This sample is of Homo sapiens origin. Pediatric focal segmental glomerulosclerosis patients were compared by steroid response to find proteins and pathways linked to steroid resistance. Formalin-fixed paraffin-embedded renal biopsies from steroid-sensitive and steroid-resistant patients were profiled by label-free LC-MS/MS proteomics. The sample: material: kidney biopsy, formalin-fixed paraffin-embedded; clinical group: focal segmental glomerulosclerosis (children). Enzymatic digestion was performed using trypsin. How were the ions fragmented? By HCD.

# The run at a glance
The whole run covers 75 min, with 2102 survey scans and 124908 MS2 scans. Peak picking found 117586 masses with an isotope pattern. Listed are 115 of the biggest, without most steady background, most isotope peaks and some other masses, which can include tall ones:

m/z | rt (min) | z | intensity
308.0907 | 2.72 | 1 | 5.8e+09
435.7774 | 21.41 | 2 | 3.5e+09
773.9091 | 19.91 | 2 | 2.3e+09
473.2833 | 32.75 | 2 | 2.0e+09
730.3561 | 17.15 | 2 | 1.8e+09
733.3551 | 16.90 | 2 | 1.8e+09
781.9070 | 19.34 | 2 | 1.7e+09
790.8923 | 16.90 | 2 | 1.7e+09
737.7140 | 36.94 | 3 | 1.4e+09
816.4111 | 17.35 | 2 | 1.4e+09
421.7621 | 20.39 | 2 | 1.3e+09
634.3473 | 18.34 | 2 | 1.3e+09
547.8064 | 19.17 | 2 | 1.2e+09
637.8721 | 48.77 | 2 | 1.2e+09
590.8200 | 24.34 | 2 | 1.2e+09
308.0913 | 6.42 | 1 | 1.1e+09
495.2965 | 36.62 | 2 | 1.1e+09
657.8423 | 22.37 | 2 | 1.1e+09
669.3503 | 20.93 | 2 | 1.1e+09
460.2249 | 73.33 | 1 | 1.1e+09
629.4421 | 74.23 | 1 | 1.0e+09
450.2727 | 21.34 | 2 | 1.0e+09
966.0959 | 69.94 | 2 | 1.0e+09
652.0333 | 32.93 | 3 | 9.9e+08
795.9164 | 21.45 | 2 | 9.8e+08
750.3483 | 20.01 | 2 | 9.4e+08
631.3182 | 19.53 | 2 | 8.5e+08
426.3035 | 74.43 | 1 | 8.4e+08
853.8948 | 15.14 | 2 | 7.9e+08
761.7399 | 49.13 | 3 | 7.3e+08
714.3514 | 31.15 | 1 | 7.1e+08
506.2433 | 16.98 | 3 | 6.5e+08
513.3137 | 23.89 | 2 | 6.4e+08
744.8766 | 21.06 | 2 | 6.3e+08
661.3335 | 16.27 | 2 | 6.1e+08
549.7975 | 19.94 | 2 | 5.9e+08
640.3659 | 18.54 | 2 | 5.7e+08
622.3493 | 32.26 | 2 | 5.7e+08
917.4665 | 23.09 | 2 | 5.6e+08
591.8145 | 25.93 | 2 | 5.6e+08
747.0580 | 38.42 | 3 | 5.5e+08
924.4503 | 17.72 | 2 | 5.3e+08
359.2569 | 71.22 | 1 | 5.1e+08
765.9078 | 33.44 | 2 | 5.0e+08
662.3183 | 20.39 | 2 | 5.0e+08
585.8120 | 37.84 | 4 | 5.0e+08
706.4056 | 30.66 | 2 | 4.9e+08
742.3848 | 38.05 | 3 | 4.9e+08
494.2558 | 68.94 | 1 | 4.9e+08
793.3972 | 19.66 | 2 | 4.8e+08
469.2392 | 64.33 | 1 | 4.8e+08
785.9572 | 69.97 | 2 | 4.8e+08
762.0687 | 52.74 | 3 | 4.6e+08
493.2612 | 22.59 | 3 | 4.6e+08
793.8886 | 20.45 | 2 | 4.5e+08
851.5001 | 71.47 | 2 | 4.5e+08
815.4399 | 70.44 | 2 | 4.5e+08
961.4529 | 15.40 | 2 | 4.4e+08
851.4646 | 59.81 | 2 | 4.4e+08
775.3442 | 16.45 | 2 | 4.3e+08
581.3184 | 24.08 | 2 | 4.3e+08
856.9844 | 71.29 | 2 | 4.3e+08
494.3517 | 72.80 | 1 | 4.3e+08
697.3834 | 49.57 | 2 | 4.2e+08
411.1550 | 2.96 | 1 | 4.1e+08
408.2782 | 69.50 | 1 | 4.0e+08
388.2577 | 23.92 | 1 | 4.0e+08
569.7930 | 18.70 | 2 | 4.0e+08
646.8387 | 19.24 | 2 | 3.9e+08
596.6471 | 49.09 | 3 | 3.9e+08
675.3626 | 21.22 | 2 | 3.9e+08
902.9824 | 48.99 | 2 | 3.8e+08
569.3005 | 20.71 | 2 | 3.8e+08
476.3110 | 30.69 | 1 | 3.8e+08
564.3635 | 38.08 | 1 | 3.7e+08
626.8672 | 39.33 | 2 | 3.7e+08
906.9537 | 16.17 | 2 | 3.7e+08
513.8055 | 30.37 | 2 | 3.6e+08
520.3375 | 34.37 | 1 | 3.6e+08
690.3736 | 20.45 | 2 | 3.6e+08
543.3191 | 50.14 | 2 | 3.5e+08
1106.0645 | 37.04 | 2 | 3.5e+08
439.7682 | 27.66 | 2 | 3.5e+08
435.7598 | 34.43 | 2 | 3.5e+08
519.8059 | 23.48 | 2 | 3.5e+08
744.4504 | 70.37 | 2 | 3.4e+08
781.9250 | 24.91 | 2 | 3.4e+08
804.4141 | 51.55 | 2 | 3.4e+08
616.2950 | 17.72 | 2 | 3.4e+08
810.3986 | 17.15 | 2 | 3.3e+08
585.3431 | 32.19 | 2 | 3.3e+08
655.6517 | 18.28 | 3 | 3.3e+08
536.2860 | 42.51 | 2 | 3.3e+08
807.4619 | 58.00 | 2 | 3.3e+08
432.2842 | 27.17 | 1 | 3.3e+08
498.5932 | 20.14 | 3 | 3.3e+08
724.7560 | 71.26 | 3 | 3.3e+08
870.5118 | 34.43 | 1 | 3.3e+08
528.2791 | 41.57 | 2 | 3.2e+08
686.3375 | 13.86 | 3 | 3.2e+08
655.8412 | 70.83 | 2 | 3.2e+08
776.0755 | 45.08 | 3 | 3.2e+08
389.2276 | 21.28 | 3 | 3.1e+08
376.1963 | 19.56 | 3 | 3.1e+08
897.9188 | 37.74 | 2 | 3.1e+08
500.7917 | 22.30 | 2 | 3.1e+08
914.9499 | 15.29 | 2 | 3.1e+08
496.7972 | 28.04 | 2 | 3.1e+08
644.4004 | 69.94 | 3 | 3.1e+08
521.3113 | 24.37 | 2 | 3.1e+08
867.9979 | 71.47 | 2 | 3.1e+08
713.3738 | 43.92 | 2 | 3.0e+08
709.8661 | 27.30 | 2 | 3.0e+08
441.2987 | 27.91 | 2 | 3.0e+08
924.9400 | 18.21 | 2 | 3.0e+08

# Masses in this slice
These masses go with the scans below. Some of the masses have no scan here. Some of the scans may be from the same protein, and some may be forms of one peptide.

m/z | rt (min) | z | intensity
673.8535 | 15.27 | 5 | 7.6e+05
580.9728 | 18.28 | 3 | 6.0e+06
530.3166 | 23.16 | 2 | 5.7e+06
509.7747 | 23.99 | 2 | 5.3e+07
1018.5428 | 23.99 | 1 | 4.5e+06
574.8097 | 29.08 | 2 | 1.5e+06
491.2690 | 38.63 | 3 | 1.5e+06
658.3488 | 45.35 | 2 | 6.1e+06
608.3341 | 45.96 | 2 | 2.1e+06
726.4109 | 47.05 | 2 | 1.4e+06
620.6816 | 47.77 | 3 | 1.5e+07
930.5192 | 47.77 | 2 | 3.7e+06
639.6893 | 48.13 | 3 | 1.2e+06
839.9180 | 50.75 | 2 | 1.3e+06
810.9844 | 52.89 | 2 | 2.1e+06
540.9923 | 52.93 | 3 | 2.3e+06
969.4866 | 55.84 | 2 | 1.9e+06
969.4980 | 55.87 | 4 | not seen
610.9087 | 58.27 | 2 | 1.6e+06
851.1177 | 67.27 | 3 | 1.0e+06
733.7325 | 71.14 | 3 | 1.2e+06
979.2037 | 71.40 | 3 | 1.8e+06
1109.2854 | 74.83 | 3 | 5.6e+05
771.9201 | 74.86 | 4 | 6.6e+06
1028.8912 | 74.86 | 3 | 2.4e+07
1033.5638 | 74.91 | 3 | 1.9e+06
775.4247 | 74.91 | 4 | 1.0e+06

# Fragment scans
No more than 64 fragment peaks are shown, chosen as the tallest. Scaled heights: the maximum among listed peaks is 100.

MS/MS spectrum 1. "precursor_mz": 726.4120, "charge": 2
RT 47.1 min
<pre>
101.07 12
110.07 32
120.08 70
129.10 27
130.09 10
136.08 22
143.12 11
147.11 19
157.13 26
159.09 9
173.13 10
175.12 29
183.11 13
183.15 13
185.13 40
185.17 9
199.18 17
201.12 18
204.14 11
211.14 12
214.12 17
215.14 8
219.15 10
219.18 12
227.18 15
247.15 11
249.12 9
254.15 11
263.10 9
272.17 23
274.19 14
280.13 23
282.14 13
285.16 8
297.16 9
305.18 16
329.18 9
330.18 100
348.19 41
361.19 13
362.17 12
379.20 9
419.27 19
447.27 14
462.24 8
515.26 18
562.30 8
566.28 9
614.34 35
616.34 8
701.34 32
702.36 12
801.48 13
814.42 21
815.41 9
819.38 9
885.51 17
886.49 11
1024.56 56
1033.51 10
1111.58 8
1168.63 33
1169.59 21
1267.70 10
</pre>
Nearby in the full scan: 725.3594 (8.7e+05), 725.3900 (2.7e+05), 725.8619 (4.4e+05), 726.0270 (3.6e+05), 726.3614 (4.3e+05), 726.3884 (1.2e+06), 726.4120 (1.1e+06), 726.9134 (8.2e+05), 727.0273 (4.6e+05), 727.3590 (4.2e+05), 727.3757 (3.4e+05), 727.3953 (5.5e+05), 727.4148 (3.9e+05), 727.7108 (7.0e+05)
Ion assignments:
y1+	175.12
y2+	272.17
y5+	515.26
y6+	701.34
y7+	814.42
y9+	1024.56
y10+	1111.58
y11+	1168.63
y12+	1267.70
b2+	185.13
a2+	157.13
immonium W	159.09
Best candidate: ALVGSPIIWGGEPR
Match confidence: firm, 99%

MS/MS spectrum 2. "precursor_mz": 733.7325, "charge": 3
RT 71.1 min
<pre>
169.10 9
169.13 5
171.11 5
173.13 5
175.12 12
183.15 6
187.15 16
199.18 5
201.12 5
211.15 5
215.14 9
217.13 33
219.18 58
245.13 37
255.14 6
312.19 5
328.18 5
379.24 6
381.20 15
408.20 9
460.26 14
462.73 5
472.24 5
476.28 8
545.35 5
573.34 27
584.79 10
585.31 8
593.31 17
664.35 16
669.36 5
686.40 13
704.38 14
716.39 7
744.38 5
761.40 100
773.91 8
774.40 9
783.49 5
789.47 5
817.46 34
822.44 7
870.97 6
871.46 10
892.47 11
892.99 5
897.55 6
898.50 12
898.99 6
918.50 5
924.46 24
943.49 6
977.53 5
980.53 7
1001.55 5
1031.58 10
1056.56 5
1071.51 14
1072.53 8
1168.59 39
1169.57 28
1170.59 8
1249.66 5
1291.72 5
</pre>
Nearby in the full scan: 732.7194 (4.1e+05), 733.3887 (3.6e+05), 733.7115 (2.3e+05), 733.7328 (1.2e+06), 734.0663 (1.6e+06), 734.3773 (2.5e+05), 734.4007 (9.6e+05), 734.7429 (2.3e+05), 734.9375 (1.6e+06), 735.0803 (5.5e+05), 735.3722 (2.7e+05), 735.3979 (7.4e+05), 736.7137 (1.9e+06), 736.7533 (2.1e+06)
Ion assignments:
y1+	175.12
y5+	593.31
y6+	664.35
y7+	761.40
y7++	381.20
y8+	924.46
y8++	462.73
y9+	1071.51
y10+	1168.59
y10++	584.79
y14++	773.91
y15++	822.44
y16++	870.97
b2+	215.14
b3+	312.19
b9+	918.50
b10+	1031.58
y2-NH3+	255.14
y4-NH3++	245.13
y7-NH3+	744.38
a2+	187.15
PA internal	169.10
LP-CO internal	183.15
LP internal	211.15
PPPPA internal	460.26
PPPPAL internal	573.34
y14++ iso1	774.40
Best candidate: TLPFPPPPALPFYPASAYPR
Match confidence: firm, 99%

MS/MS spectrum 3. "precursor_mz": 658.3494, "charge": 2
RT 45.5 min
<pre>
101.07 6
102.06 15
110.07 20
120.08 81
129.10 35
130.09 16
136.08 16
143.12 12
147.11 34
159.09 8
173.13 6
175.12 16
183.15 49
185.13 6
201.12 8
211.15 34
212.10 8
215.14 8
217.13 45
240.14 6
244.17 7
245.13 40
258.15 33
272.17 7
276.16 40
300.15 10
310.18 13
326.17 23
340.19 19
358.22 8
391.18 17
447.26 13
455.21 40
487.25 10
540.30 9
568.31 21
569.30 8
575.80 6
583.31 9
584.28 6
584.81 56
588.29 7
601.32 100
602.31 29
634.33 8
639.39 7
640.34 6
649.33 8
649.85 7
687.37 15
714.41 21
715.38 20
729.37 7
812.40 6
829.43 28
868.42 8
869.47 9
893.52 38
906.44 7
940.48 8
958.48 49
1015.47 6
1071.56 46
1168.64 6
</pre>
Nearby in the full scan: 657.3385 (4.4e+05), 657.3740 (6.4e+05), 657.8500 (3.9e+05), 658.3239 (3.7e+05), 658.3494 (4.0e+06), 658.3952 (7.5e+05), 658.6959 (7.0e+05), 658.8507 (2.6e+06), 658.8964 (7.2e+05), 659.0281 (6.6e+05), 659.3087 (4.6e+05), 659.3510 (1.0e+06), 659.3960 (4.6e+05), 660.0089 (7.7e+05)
Ion assignments:
y1+	147.11
y2+	276.16
y3+	391.18
y5+	601.32
y6+	714.41
y7+	829.43
y8+	958.48
y9+	1071.56
y10++	584.81
b2+	245.13
b3+	358.22
b4+	487.25
y1-H2O+	129.10
y1-NH3+	130.09
y2-H2O+	258.15
y5-H2O+	583.31
y7-NH3+	812.40
y10-H2O++	575.80
b5-H2O+	584.28
a2+	217.13
p-H2O++	649.33
PL-CO internal	183.15
PL internal	211.15
DIP internal	326.17
PLE internal	340.19
PLED internal	455.21
immonium E	102.06
immonium F	120.08
Best candidate: FPLEDIPLDEK
Match confidence: firm, 99%

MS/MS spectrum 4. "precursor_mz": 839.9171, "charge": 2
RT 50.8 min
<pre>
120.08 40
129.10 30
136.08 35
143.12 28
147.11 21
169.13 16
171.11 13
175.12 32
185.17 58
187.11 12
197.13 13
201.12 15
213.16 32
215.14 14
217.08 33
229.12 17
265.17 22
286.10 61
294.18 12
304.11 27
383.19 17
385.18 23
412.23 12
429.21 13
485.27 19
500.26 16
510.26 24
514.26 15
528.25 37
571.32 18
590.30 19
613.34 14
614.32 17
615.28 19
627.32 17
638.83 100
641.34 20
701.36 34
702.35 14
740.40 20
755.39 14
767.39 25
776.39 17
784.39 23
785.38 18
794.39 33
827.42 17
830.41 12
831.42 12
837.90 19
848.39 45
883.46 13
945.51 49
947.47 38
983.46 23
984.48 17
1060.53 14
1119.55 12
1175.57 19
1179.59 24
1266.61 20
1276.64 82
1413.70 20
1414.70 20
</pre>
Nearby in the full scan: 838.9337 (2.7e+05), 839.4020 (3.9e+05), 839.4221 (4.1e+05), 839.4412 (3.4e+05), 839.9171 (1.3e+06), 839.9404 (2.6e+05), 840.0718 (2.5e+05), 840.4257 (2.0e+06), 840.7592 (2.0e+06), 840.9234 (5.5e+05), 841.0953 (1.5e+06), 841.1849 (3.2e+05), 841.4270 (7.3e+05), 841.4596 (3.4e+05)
Ion assignments: none made
Best candidate: no confident match

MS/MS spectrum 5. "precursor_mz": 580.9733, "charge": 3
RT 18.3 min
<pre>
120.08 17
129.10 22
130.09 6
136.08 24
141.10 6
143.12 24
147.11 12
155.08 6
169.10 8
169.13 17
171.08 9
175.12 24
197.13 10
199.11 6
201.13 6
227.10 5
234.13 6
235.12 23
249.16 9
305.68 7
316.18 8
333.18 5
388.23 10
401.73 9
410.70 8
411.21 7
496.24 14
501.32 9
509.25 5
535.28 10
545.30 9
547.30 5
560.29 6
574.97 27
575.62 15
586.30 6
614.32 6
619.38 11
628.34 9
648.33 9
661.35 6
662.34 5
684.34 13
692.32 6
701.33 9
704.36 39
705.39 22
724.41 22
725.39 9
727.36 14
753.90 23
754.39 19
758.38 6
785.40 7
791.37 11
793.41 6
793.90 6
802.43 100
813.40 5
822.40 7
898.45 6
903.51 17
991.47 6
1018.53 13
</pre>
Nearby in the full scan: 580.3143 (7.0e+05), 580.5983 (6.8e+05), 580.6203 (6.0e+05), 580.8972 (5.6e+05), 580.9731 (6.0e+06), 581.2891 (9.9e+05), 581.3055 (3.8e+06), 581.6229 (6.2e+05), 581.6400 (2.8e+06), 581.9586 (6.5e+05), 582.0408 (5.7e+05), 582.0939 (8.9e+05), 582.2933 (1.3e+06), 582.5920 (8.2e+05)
Ion assignments:
y1+	175.12
y3+	388.23
y4+	501.32
y7++	401.73
y8+	903.51
y9+	1018.53
y12++	704.36
y13++	753.90
y14++	802.43
y14+++	535.28
b2+	235.12
y14-H2O++	793.41
y14-NH3++	793.90
b3-H2O+	316.18
b7-H2O++	410.70
p-H2O+++	574.97
PG internal	155.08
PV-CO internal	169.13
PV internal	197.13
TP internal	199.11
PVSC[+57.0215]K[+14.0157] internal	586.30
PVSC[+57.0215]K[+14.0157]D internal	701.33
immonium F	120.08
Best candidate: HPVSC[+57.0215]K[+14.0157]DTPGFIVNR
Match confidence: good, 85%
Could also be: none of these (speculative, 15%)

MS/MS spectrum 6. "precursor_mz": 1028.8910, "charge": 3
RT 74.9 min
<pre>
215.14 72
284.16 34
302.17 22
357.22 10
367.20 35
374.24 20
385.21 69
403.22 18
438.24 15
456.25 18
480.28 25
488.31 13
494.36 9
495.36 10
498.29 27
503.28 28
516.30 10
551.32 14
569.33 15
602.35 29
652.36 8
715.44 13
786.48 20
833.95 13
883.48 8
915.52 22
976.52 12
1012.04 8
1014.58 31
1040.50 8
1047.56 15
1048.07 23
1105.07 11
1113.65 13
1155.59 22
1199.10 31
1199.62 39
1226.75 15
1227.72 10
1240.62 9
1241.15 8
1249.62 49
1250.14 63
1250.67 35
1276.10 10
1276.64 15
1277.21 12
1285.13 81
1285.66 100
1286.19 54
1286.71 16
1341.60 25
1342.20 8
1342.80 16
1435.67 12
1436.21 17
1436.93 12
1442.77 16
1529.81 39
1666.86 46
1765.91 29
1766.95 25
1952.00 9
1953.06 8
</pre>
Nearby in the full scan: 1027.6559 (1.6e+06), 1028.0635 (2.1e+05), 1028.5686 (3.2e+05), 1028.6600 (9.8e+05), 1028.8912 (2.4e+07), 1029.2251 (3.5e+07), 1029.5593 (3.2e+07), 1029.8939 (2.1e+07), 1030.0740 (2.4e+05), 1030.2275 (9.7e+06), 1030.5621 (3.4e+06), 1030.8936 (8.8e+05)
Ion assignments:
y3+	374.24
y4+	503.28
y5+	602.35
y6+	715.44
y7+	786.48
y8+	915.52
y9+	1014.58
y10+	1113.65
y11+	1226.75
y15++	833.95
y16++	883.48
y20++	1047.56
y21++	1105.07
b2+	215.14
b3+	302.17
b4+	403.22
b5+	516.30
y3-NH3+	357.22
y24-NH3++	1241.15
y25-NH3++	1276.64
b3-H2O+	284.16
b4-H2O+	385.21
b5-H2O+	498.29
b6-H2O+	569.33
IVEN internal	456.25
y20++ iso1	1048.07
Best candidate: TLSTIATSTDAASVVHSTDLVVEAIVENLK
Match confidence: firm, 99%

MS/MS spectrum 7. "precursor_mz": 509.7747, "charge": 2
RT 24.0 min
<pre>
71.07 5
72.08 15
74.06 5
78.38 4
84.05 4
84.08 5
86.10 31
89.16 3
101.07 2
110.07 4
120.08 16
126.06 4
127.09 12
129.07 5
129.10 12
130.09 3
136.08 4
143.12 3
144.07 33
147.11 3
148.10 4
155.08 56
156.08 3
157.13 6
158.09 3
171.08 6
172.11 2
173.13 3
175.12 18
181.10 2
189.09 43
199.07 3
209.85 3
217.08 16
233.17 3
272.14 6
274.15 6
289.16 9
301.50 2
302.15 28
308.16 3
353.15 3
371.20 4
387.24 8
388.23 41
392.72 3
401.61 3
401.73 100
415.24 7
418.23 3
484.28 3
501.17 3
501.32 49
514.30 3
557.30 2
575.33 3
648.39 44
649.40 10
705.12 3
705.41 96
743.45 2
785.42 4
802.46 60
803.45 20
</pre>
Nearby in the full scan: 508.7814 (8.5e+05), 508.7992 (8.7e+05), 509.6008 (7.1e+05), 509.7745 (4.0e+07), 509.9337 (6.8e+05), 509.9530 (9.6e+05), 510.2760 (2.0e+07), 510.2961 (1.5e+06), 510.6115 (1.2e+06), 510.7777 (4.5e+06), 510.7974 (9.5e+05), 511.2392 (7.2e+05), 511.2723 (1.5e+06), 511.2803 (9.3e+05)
Compared with scan 5, the neutral mass is about 722.36 Da lighter. Shared peaks include scan 5's y1+, y3+, y4+ and y7++.
Ion assignments:
y1+	175.12
y2+	289.16
y3+	388.23
y4+	501.32
y5+	648.39
y6+	705.41
y7+	802.46
y7++	401.73
b2+	217.08
y1-NH3+	158.09
y2-NH3+	272.14
y3-NH3+	371.20
b2-H2O+	199.07
b4-H2O+	353.15
a2+	189.09
PG-CO internal	127.09
PG internal	155.08
PGF internal	302.15
PGFI internal	415.24
immonium V	72.08
immonium T	74.06
immonium L/I	86.10
immonium F	120.08
PG internal iso1	156.08
Best candidate: DTPGFIVNR
Match confidence: firm, 99%

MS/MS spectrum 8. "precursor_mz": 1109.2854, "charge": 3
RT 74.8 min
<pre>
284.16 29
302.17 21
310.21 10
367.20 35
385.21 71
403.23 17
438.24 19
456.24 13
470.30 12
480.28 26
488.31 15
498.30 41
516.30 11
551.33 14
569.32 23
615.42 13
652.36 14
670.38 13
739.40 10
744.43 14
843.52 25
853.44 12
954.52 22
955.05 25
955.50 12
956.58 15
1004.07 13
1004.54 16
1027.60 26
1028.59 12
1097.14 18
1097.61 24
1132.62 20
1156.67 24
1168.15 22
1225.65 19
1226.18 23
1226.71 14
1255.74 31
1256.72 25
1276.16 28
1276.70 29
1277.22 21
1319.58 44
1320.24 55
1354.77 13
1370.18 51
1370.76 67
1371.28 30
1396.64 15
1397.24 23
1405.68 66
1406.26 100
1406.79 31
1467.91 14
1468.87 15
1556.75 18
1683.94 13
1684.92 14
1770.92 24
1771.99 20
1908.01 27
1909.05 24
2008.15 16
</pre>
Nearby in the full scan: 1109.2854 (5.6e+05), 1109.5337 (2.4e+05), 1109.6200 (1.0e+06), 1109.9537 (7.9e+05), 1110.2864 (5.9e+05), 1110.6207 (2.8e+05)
Ion assignments:
y5+	615.42
y7+	843.52
y10+	1156.67
y11+	1255.74
y13+	1467.91
y15+	1683.94
y17++	954.52
y18++	1004.07
y20++	1097.14
y21++	1132.62
y22++	1168.15
y23++	1225.65
b3+	302.17
b5+	516.30
y8-NH3++	470.30
y27-NH3++	1397.24
b3-H2O+	284.16
b4-H2O+	385.21
b5-H2O+	498.30
b6-H2O+	569.32
b7-H2O+	670.38
a5+	488.31
IVEN internal	456.24
Best candidate: TLSTIATSTDAASVVHSTDLVVEAIVENLK[+14.0157]VK
Match confidence: speculative, 35%
Could also be: none of these (fair, 65%)

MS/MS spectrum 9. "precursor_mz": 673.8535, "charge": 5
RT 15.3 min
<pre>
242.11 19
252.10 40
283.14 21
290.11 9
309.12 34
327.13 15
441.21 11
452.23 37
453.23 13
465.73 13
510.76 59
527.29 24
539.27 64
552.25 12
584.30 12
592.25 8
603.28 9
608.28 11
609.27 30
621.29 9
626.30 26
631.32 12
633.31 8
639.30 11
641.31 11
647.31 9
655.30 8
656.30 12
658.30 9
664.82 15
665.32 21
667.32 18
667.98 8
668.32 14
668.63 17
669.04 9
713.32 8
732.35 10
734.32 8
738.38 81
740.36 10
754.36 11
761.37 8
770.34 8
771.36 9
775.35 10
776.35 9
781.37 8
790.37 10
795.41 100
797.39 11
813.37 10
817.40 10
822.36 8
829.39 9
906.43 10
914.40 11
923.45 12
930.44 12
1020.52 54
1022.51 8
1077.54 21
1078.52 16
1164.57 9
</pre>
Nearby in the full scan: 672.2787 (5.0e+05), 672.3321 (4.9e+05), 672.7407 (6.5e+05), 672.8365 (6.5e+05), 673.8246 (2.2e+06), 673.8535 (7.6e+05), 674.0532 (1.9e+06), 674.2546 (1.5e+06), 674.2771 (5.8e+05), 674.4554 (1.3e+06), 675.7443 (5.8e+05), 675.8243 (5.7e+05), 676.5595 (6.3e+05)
Ion assignments: none made
Best candidate: no peptide assigned

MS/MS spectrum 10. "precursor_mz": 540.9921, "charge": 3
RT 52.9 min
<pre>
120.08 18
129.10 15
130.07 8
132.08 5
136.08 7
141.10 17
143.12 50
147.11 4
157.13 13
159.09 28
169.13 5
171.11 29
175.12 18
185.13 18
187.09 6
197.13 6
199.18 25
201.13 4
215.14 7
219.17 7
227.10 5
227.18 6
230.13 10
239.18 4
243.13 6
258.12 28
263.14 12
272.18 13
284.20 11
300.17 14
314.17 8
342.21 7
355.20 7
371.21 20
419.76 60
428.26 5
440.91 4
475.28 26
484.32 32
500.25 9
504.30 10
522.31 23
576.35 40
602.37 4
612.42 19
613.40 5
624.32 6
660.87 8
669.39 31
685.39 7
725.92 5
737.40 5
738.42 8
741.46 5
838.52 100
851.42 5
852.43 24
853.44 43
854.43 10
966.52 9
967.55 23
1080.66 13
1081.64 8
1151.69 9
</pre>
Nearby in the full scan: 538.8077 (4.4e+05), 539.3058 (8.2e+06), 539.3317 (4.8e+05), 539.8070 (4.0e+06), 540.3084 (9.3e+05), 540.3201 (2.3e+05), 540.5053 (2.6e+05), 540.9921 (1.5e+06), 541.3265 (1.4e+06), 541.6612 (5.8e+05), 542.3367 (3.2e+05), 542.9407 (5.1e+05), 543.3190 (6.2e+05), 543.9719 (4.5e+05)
Ion assignments:
y1+	175.12
y4+	484.32
y5+	612.42
y6+	741.46
y7+	838.52
y7++	419.76
y8+	967.55
y9+	1080.66
y10+	1151.69
y10++	576.35
y11++	669.39
y12++	725.92
b2+	171.11
b3+	284.20
y8-H2O++	475.28
y11-NH3++	660.87
a2+	143.12
AL-CO internal	157.13
AL internal	185.13
LL-CO internal	199.18
LE-CO internal	215.14
EP internal	227.10
LL internal	227.18
WA-CO internal	230.13
LE internal	243.13
WA internal	258.12
LW-CO internal	272.18
LW internal	300.17
ALE internal	314.17
LWA internal	371.21
WALE internal	500.25
immonium W	159.09
Best candidate: GLLWALEPEKPLVR
Match confidence: firm, 99%

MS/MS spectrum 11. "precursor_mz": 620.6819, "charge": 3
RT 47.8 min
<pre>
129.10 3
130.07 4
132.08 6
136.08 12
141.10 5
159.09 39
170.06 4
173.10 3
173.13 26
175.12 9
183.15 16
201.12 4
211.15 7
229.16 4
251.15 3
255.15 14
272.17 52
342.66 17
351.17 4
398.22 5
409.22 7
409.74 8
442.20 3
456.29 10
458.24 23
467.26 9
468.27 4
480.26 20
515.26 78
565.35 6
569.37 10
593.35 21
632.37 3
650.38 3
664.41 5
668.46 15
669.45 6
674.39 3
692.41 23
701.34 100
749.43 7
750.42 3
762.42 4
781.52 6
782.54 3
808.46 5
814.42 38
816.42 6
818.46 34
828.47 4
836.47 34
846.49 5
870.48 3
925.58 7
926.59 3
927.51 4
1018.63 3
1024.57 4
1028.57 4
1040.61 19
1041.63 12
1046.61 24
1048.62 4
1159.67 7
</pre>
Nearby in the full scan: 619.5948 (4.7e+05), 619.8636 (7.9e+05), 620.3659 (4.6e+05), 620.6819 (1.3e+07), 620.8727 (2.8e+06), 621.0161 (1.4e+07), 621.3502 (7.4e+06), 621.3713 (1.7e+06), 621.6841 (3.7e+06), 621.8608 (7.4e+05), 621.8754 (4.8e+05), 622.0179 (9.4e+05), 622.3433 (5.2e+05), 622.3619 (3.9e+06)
Relative to scan 1, this peptide measures about 408.21 Da heavier. The peaks in common include scan 1's y1+, y2+, y5+, y6+, y7+ and y9+. Moved by the same mass: scan 1's b2+ to 593.35 (b6+ here).
Ion assignments:
y1+	175.12
y2+	272.17
y4+	458.24
y5+	515.26
y6+	701.34
y6++	351.17
y7+	814.42
y8+	927.51
y9+	1024.57
b4+	409.22
b5+	480.26
b6+	593.35
b7+	692.41
b8+	749.43
b9+	836.47
b10++	467.26
b11+	1046.61
b12+	1159.67
y2-NH3+	255.15
y6-NH3++	342.66
b7-H2O+	674.39
b9-H2O+	818.46
b9-H2O++	409.74
a6+	565.35
a7+	664.41
SL-CO internal	173.13
PI-CO internal	183.15
SL internal	201.12
PI internal	211.15
LH internal	251.15
immonium W	159.09
Best candidate: ASLHALVGSPIIWGGEPR
Match confidence: firm, 99%

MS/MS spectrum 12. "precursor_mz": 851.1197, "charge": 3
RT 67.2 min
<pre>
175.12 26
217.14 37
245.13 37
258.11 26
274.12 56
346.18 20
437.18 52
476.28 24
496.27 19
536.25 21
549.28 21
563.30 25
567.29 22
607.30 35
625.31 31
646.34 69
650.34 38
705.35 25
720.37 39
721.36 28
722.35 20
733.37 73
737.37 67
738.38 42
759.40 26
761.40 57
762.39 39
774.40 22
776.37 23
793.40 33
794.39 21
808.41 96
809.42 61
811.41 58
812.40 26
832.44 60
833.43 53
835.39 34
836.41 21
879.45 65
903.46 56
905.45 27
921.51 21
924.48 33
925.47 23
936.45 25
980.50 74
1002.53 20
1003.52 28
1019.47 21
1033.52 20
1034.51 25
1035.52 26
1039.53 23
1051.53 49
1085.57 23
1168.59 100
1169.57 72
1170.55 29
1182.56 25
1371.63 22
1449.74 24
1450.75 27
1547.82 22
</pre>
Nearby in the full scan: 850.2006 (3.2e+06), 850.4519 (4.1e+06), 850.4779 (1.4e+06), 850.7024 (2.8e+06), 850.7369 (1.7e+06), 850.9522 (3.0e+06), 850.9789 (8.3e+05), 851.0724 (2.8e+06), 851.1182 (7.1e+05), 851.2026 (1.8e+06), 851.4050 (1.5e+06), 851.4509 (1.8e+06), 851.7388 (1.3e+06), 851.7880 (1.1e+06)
Relative to scan 2, this peptide measures about 352.16 Da heavier. The peaks in common include scan 2's y1+, y7+ and y10+. Moved by the same mass: that scan's b2+ to 567.29 (b5+ here).
Ion assignments:
y1+	175.12
y7+	761.40
y10+	1168.59
b5+	567.29
b7+	811.41
y4-NH3++	245.13
b4-NH3+	437.18
b5-H2O+	549.28
b6-H2O+	646.34
b7-H2O+	793.40
b7-NH3+	794.39
Best candidate: QSHTLPFPPPPALPFYPASAYPR
Match confidence: good, 90%
Probable co-eluting peptide: LC[+57.0215]YVALDFEQEMATAASSSSLEK (3+), giving b2+ 274.12, y4+ 476.28, b4+ 536.25, b5+ 607.30, y6+ 650.34, b6+ 720.37, y7+ 737.37, y8+ 808.41, y9+ 879.45, y10+ 980.50, y11+ 1051.53

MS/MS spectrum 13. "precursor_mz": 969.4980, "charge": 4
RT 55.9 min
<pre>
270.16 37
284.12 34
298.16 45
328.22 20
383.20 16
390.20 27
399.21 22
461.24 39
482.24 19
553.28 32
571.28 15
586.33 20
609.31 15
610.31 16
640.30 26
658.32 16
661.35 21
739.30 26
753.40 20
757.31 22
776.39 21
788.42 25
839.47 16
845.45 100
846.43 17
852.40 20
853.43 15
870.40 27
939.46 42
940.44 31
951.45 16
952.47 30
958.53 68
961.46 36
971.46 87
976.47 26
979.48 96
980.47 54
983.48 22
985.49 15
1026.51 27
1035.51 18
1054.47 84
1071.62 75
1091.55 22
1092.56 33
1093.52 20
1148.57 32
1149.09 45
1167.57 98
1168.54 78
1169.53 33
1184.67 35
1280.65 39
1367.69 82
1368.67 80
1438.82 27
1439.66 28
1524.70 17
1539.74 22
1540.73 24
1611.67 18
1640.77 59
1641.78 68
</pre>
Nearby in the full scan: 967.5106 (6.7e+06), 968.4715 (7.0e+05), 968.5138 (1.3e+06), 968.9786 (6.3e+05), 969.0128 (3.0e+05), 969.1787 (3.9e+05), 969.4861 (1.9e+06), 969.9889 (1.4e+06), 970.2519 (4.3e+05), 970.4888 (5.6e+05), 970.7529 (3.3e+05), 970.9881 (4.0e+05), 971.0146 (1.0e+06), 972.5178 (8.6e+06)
Ion assignments:
y4+	390.20
y5+	461.24
y7+	661.35
y8+	776.39
y9+	939.46
y10+	1054.47
y11+	1167.57
y12+	1280.65
y13+	1367.69
y15+	1539.74
y16+	1640.77
y23+++	853.43
y15+ iso1	1540.73
y16+ iso1	1641.78
Best candidate: RNENQLIIFADDTYPRWVTTASLLDYDTVAGADK selected as M+3
Match confidence: good, 85%
Could also be: none of these (speculative, 15%)

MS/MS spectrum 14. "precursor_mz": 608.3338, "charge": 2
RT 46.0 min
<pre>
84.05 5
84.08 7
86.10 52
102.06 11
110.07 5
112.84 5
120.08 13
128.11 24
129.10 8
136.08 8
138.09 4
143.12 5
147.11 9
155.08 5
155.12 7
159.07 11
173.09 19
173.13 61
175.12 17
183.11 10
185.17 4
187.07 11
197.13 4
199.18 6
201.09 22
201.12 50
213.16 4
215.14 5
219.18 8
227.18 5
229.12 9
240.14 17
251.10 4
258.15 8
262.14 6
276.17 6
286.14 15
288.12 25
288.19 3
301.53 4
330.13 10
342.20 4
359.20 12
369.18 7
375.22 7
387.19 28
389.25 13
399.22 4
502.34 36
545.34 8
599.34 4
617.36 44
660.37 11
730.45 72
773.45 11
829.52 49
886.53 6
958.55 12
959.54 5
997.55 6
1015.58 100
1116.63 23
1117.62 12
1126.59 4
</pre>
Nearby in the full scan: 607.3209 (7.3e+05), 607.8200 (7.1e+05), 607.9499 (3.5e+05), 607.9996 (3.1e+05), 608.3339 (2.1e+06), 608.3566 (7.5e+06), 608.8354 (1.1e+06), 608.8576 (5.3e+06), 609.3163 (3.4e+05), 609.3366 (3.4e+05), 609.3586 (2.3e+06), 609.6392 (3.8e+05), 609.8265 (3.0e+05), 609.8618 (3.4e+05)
Ion assignments:
y1+	147.11
y2+	262.14
y3+	375.22
y5+	545.34
y6+	660.37
y7+	773.45
y8+	886.53
y9+	1015.58
b2+	201.09
b3+	330.13
y1-H2O+	129.10
y9-H2O+	997.55
y10-H2O+	1126.59
a2+	173.09
LDG internal	286.14
LLDG internal	399.22
immonium E-H2O	84.05
immonium K-NH3	84.08
immonium L/I	86.10
immonium E	102.06
Best candidate: AEELLDGILDK
Match confidence: firm, 99%
Probable co-eluting peptide: VTGEVLDILTR (2+), giving y1+ 175.12, b2+ 201.12, b3+ 258.15, y2+ 276.17, b4+ 387.19, y3+ 389.25, y4+ 502.34, b6+ 599.34, y5+ 617.36, y6+ 730.45, y7+ 829.52, y10+ 1116.63

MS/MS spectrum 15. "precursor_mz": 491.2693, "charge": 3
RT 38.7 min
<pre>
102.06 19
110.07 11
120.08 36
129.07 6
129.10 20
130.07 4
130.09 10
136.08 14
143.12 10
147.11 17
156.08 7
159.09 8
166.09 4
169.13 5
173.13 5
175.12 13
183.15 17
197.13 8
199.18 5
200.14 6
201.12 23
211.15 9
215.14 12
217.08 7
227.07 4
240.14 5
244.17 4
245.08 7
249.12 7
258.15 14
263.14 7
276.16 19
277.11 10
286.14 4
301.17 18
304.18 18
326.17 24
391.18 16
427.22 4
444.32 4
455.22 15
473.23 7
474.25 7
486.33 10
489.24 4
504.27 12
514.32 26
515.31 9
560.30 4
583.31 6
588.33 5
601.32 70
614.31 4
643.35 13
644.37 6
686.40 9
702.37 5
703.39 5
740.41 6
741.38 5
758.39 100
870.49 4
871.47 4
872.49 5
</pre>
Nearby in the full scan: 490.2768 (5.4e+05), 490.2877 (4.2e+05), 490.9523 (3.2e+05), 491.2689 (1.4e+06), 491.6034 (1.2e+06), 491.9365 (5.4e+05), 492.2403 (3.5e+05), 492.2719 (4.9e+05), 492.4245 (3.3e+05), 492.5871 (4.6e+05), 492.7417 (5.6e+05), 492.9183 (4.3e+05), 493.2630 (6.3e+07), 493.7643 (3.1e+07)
Relative to scan 3, this peptide measures about 156.10 Da heavier. The peaks in common include that scan's y1+, y2+, y3+ and y5+. Moved by the same mass: scan 3's b3+ to 514.32 (b4+ here), b4+ to 643.35 (b5+ here).
Ion assignments:
y1+	147.11
y2+	276.16
y3+	391.18
y4+	504.27
y5+	601.32
y5++	301.17
b2+	304.18
b3++	201.12
b4+	514.32
b5+	643.35
b6+	758.39
b7+	871.47
y1-H2O+	129.10
y1-NH3+	130.09
y2-NH3++	130.07
y5-H2O+	583.31
PL-CO internal	183.15
PL internal	211.15
ED-CO internal	217.08
ED-H2O internal	227.07
ED internal	245.08
DIP internal	326.17
PLED internal	455.22
immonium E	102.06
immonium F	120.08
Best candidate: RFPLEDIPLDEK
Match confidence: firm, 99%

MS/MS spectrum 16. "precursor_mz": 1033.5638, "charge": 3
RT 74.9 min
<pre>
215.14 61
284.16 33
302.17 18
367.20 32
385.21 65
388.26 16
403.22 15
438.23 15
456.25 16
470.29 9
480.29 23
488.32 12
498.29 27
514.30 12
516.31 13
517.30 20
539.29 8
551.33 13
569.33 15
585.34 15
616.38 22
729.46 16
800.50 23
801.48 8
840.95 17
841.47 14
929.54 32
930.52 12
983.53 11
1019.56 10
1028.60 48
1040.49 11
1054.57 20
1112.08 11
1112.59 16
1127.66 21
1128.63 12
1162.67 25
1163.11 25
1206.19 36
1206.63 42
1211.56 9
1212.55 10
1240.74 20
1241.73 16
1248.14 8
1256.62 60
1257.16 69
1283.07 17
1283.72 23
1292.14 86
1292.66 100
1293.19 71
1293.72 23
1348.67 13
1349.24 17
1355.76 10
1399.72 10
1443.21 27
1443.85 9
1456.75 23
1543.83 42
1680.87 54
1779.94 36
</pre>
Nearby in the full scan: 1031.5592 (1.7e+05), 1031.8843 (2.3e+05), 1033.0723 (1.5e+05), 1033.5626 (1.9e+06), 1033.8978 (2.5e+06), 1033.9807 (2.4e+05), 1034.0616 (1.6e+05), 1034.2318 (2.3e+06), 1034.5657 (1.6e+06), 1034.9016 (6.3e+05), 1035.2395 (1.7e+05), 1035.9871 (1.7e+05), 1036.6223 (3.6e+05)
Compared with scan 6, the neutral mass is about 14.02 Da heavier. Shared peaks include that scan's b2+, b3+, b4+ and b5+. Shifted by that mass: scan 6's y3+ to 388.26, y4+ to 517.30, y5+ to 616.38, y6+ to 729.46, y7+ to 800.50.
Ion assignments:
y3+	388.26
y4+	517.30
y5+	616.38
y6+	729.46
y7+	800.50
y8+	929.54
y9+	1028.60
y10+	1127.66
y11+	1240.74
y12+	1355.76
y15++	840.95
y20++	1054.57
y21++	1112.08
b2+	215.14
b3+	302.17
b4+	403.22
b5+	516.31
y24-NH3++	1248.14
b3-H2O+	284.16
b4-H2O+	385.21
b5-H2O+	498.29
b6-H2O+	569.33
IVEN internal	456.25
y21++ iso1	1112.59
Best candidate: TLSTIATSTDAASVVHSTDLVVEAIVENLK[+14.0157]
Match confidence: fair, 75%
Could also be: TLSTIATSTDAASVVHSTDLVVEAIVE[+14.0157]NLK (speculative, 5%); none of these (speculative, 20%)

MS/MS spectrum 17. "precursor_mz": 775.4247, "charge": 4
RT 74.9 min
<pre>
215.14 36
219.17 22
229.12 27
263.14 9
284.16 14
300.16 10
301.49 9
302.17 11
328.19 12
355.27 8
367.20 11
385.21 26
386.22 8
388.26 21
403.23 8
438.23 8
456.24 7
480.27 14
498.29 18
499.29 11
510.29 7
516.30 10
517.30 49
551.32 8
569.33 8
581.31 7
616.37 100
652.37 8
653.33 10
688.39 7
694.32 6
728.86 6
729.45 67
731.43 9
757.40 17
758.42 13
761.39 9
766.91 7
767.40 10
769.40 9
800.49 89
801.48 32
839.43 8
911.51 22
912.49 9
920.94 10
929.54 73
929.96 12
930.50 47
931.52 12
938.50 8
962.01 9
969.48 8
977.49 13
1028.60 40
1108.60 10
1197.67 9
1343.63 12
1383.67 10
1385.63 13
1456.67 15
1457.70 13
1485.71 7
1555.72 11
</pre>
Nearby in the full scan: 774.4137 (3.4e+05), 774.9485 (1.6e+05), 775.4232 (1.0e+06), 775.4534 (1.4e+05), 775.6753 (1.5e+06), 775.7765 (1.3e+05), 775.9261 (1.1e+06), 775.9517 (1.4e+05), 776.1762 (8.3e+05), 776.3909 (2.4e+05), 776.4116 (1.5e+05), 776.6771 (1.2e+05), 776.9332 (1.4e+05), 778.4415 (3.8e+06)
Ion assignments:
y3+	388.26
y4+	517.30
y5+	616.37
y6+	729.45
y7+	800.49
y8+	929.54
y9+	1028.60
b2+	215.14
b3+	302.17
b4+	403.23
b5+	516.30
b7+	688.39
b19++	929.96
y4-H2O+	499.29
y17-NH3++	931.52
b3-H2O+	284.16
b4-H2O+	385.21
b5-H2O+	498.29
b6-H2O+	569.33
b8-H2O+	757.40
b16-H2O++	769.40
b19-H2O++	920.94
b20-H2O++	977.49
DL internal	229.12
DLV internal	328.19
IVEN internal	456.24
Best candidate: TLSTIATSTDAASVVHSTDLVVEAIVENLK[+14.0157]
Match confidence: speculative, 30%
Could also be: TLSTIATSTDAASVVHSTDLVVEAIVE[+14.0157]NLK (speculative, 5%); none of these (fair, 65%)

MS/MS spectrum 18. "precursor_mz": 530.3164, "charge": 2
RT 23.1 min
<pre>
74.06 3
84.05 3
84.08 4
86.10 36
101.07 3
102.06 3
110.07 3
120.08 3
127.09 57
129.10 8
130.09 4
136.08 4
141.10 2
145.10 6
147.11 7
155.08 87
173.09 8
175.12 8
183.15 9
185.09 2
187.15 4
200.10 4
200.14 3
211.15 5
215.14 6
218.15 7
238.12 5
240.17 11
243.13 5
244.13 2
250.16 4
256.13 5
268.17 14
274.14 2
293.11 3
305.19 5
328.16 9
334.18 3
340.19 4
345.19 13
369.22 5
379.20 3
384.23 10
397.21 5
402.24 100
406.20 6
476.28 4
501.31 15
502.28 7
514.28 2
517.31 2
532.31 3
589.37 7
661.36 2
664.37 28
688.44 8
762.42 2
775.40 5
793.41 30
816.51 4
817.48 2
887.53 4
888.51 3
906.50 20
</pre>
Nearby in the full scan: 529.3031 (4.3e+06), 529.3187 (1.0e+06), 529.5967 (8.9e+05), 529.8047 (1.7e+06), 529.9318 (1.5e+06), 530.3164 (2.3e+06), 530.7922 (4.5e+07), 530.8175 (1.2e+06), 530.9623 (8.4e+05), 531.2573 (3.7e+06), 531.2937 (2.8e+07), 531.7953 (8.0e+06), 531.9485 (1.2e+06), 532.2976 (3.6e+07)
Ion assignments:
y1+	175.12
y4+	476.28
y5+	589.37
y6+	688.44
y8+	887.53
b2+	173.09
b3+	244.13
y3-H2O+	345.19
b2-H2O+	155.08
a1+	74.06
a2+	145.10
immonium Q-NH3	84.05
immonium L/I	86.10
immonium Q	101.07
Best candidate: TAAQVLLSTR
Match confidence: firm, 99%
Probable co-eluting peptide: GPLEYVPSAK (2+), giving y1+ 147.11, y2+ 218.15, b3+ 268.17, y3+ 305.19, b4+ 397.21, y4+ 402.24, y5+ 501.31, y6+ 664.37, y7+ 793.41, y8+ 906.50

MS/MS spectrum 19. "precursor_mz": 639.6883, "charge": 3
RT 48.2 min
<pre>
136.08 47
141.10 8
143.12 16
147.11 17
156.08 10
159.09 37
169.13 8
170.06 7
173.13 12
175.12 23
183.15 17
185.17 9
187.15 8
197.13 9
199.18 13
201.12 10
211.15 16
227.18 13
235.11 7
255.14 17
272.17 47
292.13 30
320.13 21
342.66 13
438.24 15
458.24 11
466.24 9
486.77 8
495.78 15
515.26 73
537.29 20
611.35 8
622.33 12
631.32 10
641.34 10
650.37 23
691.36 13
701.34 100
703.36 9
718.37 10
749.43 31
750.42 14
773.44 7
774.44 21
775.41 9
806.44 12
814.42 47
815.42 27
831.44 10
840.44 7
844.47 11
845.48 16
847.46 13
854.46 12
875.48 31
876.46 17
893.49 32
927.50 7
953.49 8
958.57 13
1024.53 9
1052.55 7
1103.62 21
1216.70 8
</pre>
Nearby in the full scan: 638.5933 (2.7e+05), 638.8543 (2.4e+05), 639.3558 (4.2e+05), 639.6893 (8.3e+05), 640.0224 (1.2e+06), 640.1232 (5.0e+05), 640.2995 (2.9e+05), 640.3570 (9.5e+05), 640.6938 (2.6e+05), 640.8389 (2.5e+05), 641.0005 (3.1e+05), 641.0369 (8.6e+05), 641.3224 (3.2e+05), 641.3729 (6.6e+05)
Relative to scan 11, the neutral mass is about 57.02 Da heavier. Recurring here: that scan's y1+, y2+, y4+, y5+, y6+, y7+ and y8+. Shifted by that mass: scan 11's b4+ to 466.24, b5+ to 537.29, b6+ to 650.37, b7+ to 749.43, b8+ to 806.44.
Ion assignments:
y1+	175.12
y2+	272.17
y4+	458.24
y5+	515.26
y6+	701.34
y7+	814.42
y8+	927.50
b4+	466.24
b5+	537.29
b6+	650.37
b7+	749.43
b8+	806.44
b9+	893.49
b10++	495.78
b11+	1103.62
b12+	1216.70
y2-NH3+	255.14
y6-NH3++	342.66
b9-H2O+	875.48
b9-H2O++	438.24
b10-H2O++	486.77
SL-CO internal	173.13
PI-CO internal	183.15
II-CO internal	199.18
SL internal	201.12
PI internal	211.15
II internal	227.18
immonium W	159.09
Best candidate: ASLH[+57.0215]ALVGSPIIWGGEPR
Match confidence: tentative, 60%
Could also be: [+57.0215]-ASLHALVGSPIIWGGEPR (speculative, 10%); none of these (speculative, 30%)

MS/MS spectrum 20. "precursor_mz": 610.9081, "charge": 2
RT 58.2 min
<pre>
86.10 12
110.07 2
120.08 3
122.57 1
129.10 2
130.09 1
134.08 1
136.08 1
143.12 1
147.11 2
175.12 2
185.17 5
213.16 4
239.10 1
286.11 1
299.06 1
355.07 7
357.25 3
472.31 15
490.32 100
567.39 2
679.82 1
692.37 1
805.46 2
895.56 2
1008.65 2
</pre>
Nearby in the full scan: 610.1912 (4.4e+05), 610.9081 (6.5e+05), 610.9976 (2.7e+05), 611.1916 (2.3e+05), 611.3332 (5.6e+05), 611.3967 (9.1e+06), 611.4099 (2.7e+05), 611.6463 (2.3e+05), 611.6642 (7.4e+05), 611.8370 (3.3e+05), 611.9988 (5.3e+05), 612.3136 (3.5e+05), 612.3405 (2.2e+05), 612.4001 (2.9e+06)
Ion assignments:
y1+	147.11
y3+	357.25
y5+	567.39
y8+	895.56
y9+	1008.65
b2+	213.16
y1-H2O+	129.10
y1-NH3+	130.09
a2+	185.17
immonium L/I	86.10
Best candidate: LVLSLQPIPLK
Match confidence: firm, 99%

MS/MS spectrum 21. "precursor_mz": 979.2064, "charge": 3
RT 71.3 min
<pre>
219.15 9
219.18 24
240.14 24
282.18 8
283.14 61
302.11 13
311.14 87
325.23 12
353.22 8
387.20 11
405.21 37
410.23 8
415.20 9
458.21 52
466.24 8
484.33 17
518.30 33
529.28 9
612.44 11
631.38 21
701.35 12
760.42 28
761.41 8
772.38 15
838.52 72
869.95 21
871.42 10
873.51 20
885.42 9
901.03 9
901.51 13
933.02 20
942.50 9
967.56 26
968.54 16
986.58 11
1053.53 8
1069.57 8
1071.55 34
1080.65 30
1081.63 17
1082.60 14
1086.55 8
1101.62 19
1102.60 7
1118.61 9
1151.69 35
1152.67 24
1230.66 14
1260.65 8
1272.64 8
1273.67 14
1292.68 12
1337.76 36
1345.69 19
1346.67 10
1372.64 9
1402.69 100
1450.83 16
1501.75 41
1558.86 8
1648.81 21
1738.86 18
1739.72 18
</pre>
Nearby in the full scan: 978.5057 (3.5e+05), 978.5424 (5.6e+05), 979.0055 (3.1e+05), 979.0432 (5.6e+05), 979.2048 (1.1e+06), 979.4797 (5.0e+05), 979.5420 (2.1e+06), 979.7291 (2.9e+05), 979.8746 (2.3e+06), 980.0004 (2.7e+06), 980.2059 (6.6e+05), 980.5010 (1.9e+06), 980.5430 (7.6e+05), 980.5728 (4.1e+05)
Against scan 10, the neutral mass is about 1314.64 Da heavier. The peaks in common include that scan's y7+, y8+, y9+ and y10+.
Ion assignments:
y7+	838.52
y8+	967.56
y9+	1080.65
y10+	1151.69
y11+	1337.76
y16++	933.02
y19++	1082.60
b3+	240.14
b4+	353.22
b12+	1071.55
y16-CH4SO++	901.03
PAL internal	282.18
PM[+15.9949]GL internal	415.20
Best candidate: APALGGSFAGLEPM[+15.9949]GLLWALEPEKPLVR
Match confidence: firm, 99%

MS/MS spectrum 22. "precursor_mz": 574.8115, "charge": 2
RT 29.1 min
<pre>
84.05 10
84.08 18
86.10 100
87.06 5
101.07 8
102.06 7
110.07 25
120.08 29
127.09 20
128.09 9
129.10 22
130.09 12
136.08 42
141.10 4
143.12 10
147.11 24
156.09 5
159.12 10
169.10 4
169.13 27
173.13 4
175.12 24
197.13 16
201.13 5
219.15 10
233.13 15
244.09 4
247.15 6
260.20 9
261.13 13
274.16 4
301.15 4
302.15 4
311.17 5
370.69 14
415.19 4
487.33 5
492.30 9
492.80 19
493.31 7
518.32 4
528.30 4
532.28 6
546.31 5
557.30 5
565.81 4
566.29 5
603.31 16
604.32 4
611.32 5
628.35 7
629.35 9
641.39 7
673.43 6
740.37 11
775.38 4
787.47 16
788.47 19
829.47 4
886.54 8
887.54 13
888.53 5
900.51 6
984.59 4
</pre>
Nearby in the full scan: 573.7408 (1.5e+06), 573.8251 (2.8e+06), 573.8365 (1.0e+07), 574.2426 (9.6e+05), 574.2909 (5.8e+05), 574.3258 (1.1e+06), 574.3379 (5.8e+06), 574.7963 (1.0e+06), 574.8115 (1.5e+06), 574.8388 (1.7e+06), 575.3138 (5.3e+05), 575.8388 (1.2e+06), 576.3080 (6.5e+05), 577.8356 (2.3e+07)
Ion assignments:
y1+	175.12
y4+	532.28
y5+	603.31
y6+	740.37
y6++	370.69
b5+	546.31
b5-H2O+	528.30
a1+	84.05
a2+	197.13
p-H2O++	565.81
p-NH3++	566.29
immonium L/I	86.10
immonium Q	101.07
immonium E	102.06
immonium H	110.07
Best candidate: [-17.0265]-QIALHAELDR
Match confidence: good, 90%

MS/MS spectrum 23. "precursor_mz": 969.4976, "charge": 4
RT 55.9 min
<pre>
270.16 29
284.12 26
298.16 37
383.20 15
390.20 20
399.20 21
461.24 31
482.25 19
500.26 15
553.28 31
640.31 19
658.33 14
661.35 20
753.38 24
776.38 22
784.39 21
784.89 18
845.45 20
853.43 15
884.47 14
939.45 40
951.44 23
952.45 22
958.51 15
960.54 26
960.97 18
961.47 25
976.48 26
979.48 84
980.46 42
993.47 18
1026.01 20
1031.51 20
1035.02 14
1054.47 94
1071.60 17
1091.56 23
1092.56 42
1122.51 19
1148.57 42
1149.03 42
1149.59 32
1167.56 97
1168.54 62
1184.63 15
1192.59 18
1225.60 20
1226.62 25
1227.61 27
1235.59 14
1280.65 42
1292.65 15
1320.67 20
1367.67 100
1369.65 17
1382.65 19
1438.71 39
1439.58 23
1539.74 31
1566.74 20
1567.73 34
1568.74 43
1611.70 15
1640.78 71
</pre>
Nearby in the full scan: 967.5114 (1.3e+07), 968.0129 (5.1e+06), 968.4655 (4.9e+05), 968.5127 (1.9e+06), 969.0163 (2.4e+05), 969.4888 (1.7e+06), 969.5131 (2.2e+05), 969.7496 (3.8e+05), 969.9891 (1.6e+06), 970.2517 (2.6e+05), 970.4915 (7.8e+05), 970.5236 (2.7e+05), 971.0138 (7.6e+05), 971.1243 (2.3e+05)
Ion assignments:
y4+	390.20
y5+	461.24
y7+	661.35
y8+	776.38
y9+	939.45
y10+	1054.47
y11+	1167.56
y12+	1280.65
y13+	1367.67
y14+	1438.71
y15+	1539.74
y16+	1640.78
y23+++	853.43
Best candidate: RNENQLIIFADDTYPRWVTTASLLDYDTVAGADK selected as M+3
Match confidence: good, 85%
Could also be: none of these (speculative, 15%)

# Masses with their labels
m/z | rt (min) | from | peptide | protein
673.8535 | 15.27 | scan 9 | unlabelled | -
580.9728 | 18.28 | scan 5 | HPVSC[+57.0215]K[+14.0157]DTPGFIVNR | HADH
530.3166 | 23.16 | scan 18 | TAAQVLLSTR | FMO4
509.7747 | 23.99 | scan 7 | DTPGFIVNR | HADH
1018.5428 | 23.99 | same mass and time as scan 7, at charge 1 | DTPGFIVNR | HADH
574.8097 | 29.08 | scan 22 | [-17.0265]-QIALHAELDR | APPL1
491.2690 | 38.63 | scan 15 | RFPLEDIPLDEK | AGPAT3
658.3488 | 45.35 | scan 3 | FPLEDIPLDEK | AGPAT3
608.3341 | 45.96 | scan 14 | AEELLDGILDK | NPL
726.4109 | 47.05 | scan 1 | ALVGSPIIWGGEPR | ACOT1 (or a close relative)
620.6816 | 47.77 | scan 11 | ASLHALVGSPIIWGGEPR | ACOT1 (or a close relative)
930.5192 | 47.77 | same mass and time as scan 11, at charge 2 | ASLHALVGSPIIWGGEPR | ACOT1 (or a close relative)
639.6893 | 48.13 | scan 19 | ASLH[+57.0215]ALVGSPIIWGGEPR (uncertain) | ACOT1 (or a close relative), if the peptide is right
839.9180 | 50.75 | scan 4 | unlabelled | -
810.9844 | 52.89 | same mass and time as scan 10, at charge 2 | GLLWALEPEKPLVR | ACOT1 (or a close relative)
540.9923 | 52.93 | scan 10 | GLLWALEPEKPLVR | ACOT1 (or a close relative)
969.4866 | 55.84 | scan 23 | RNENQLIIFADDTYPRWVTTASLLDYDTVAGADK selected as M+3 | SF3B3
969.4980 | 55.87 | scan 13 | RNENQLIIFADDTYPRWVTTASLLDYDTVAGADK selected as M+3 | SF3B3
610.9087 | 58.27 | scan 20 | LVLSLQPIPLK | XPC
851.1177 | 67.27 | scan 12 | QSHTLPFPPPPALPFYPASAYPR | FAM120A
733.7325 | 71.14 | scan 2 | TLPFPPPPALPFYPASAYPR | FAM120A
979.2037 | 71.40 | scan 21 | APALGGSFAGLEPM[+15.9949]GLLWALEPEKPLVR | ACOT1 (or a close relative)
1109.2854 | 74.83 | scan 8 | TLSTIATSTDAASVVHSTDLVVEAIVENLK[+14.0157]VK (only a guess) | HADH, if the peptide is right
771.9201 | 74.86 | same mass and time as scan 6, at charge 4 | TLSTIATSTDAASVVHSTDLVVEAIVENLK | HADH
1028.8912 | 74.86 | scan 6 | TLSTIATSTDAASVVHSTDLVVEAIVENLK | HADH
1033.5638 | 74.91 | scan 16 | TLSTIATSTDAASVVHSTDLVVEAIVENLK[+14.0157] (uncertain) | HADH, if the peptide is right
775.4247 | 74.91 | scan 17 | TLSTIATSTDAASVVHSTDLVVEAIVENLK[+14.0157] (only a guess) | HADH, if the peptide is right

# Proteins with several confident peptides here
- Scans 1, 10, 11 and 21: 4 peptides of Acyl-coenzyme A thioesterase 1 (ACOT1, Q86TX2). These scans cover residues 65-92 and 372-389 of its 421 residues. Each could also come from a close relative. Scan 19 may belong here too.
- Scans 2 and 12: 2 peptides of Constitutive coactivator of PPAR-gamma-like protein 1 (FAM120A, Q9NZB2). These scans cover residues 851-873 of its 1118 residues.
- Scans 3 and 15: 2 peptides of 1-acyl-sn-glycerol-3-phosphate acyltransferase gamma (AGPAT3, Q9NRZ7). These scans cover residues 257-268 of its 376 residues.
- Scans 5, 6 and 7: 3 peptides of Hydroxyacyl-coenzyme A dehydrogenase, mitochondrial (HADH, Q16836). These scans cover residues 96-125 and 207-221 of its 314 residues. Scans 8, 16 and 17 may belong here too.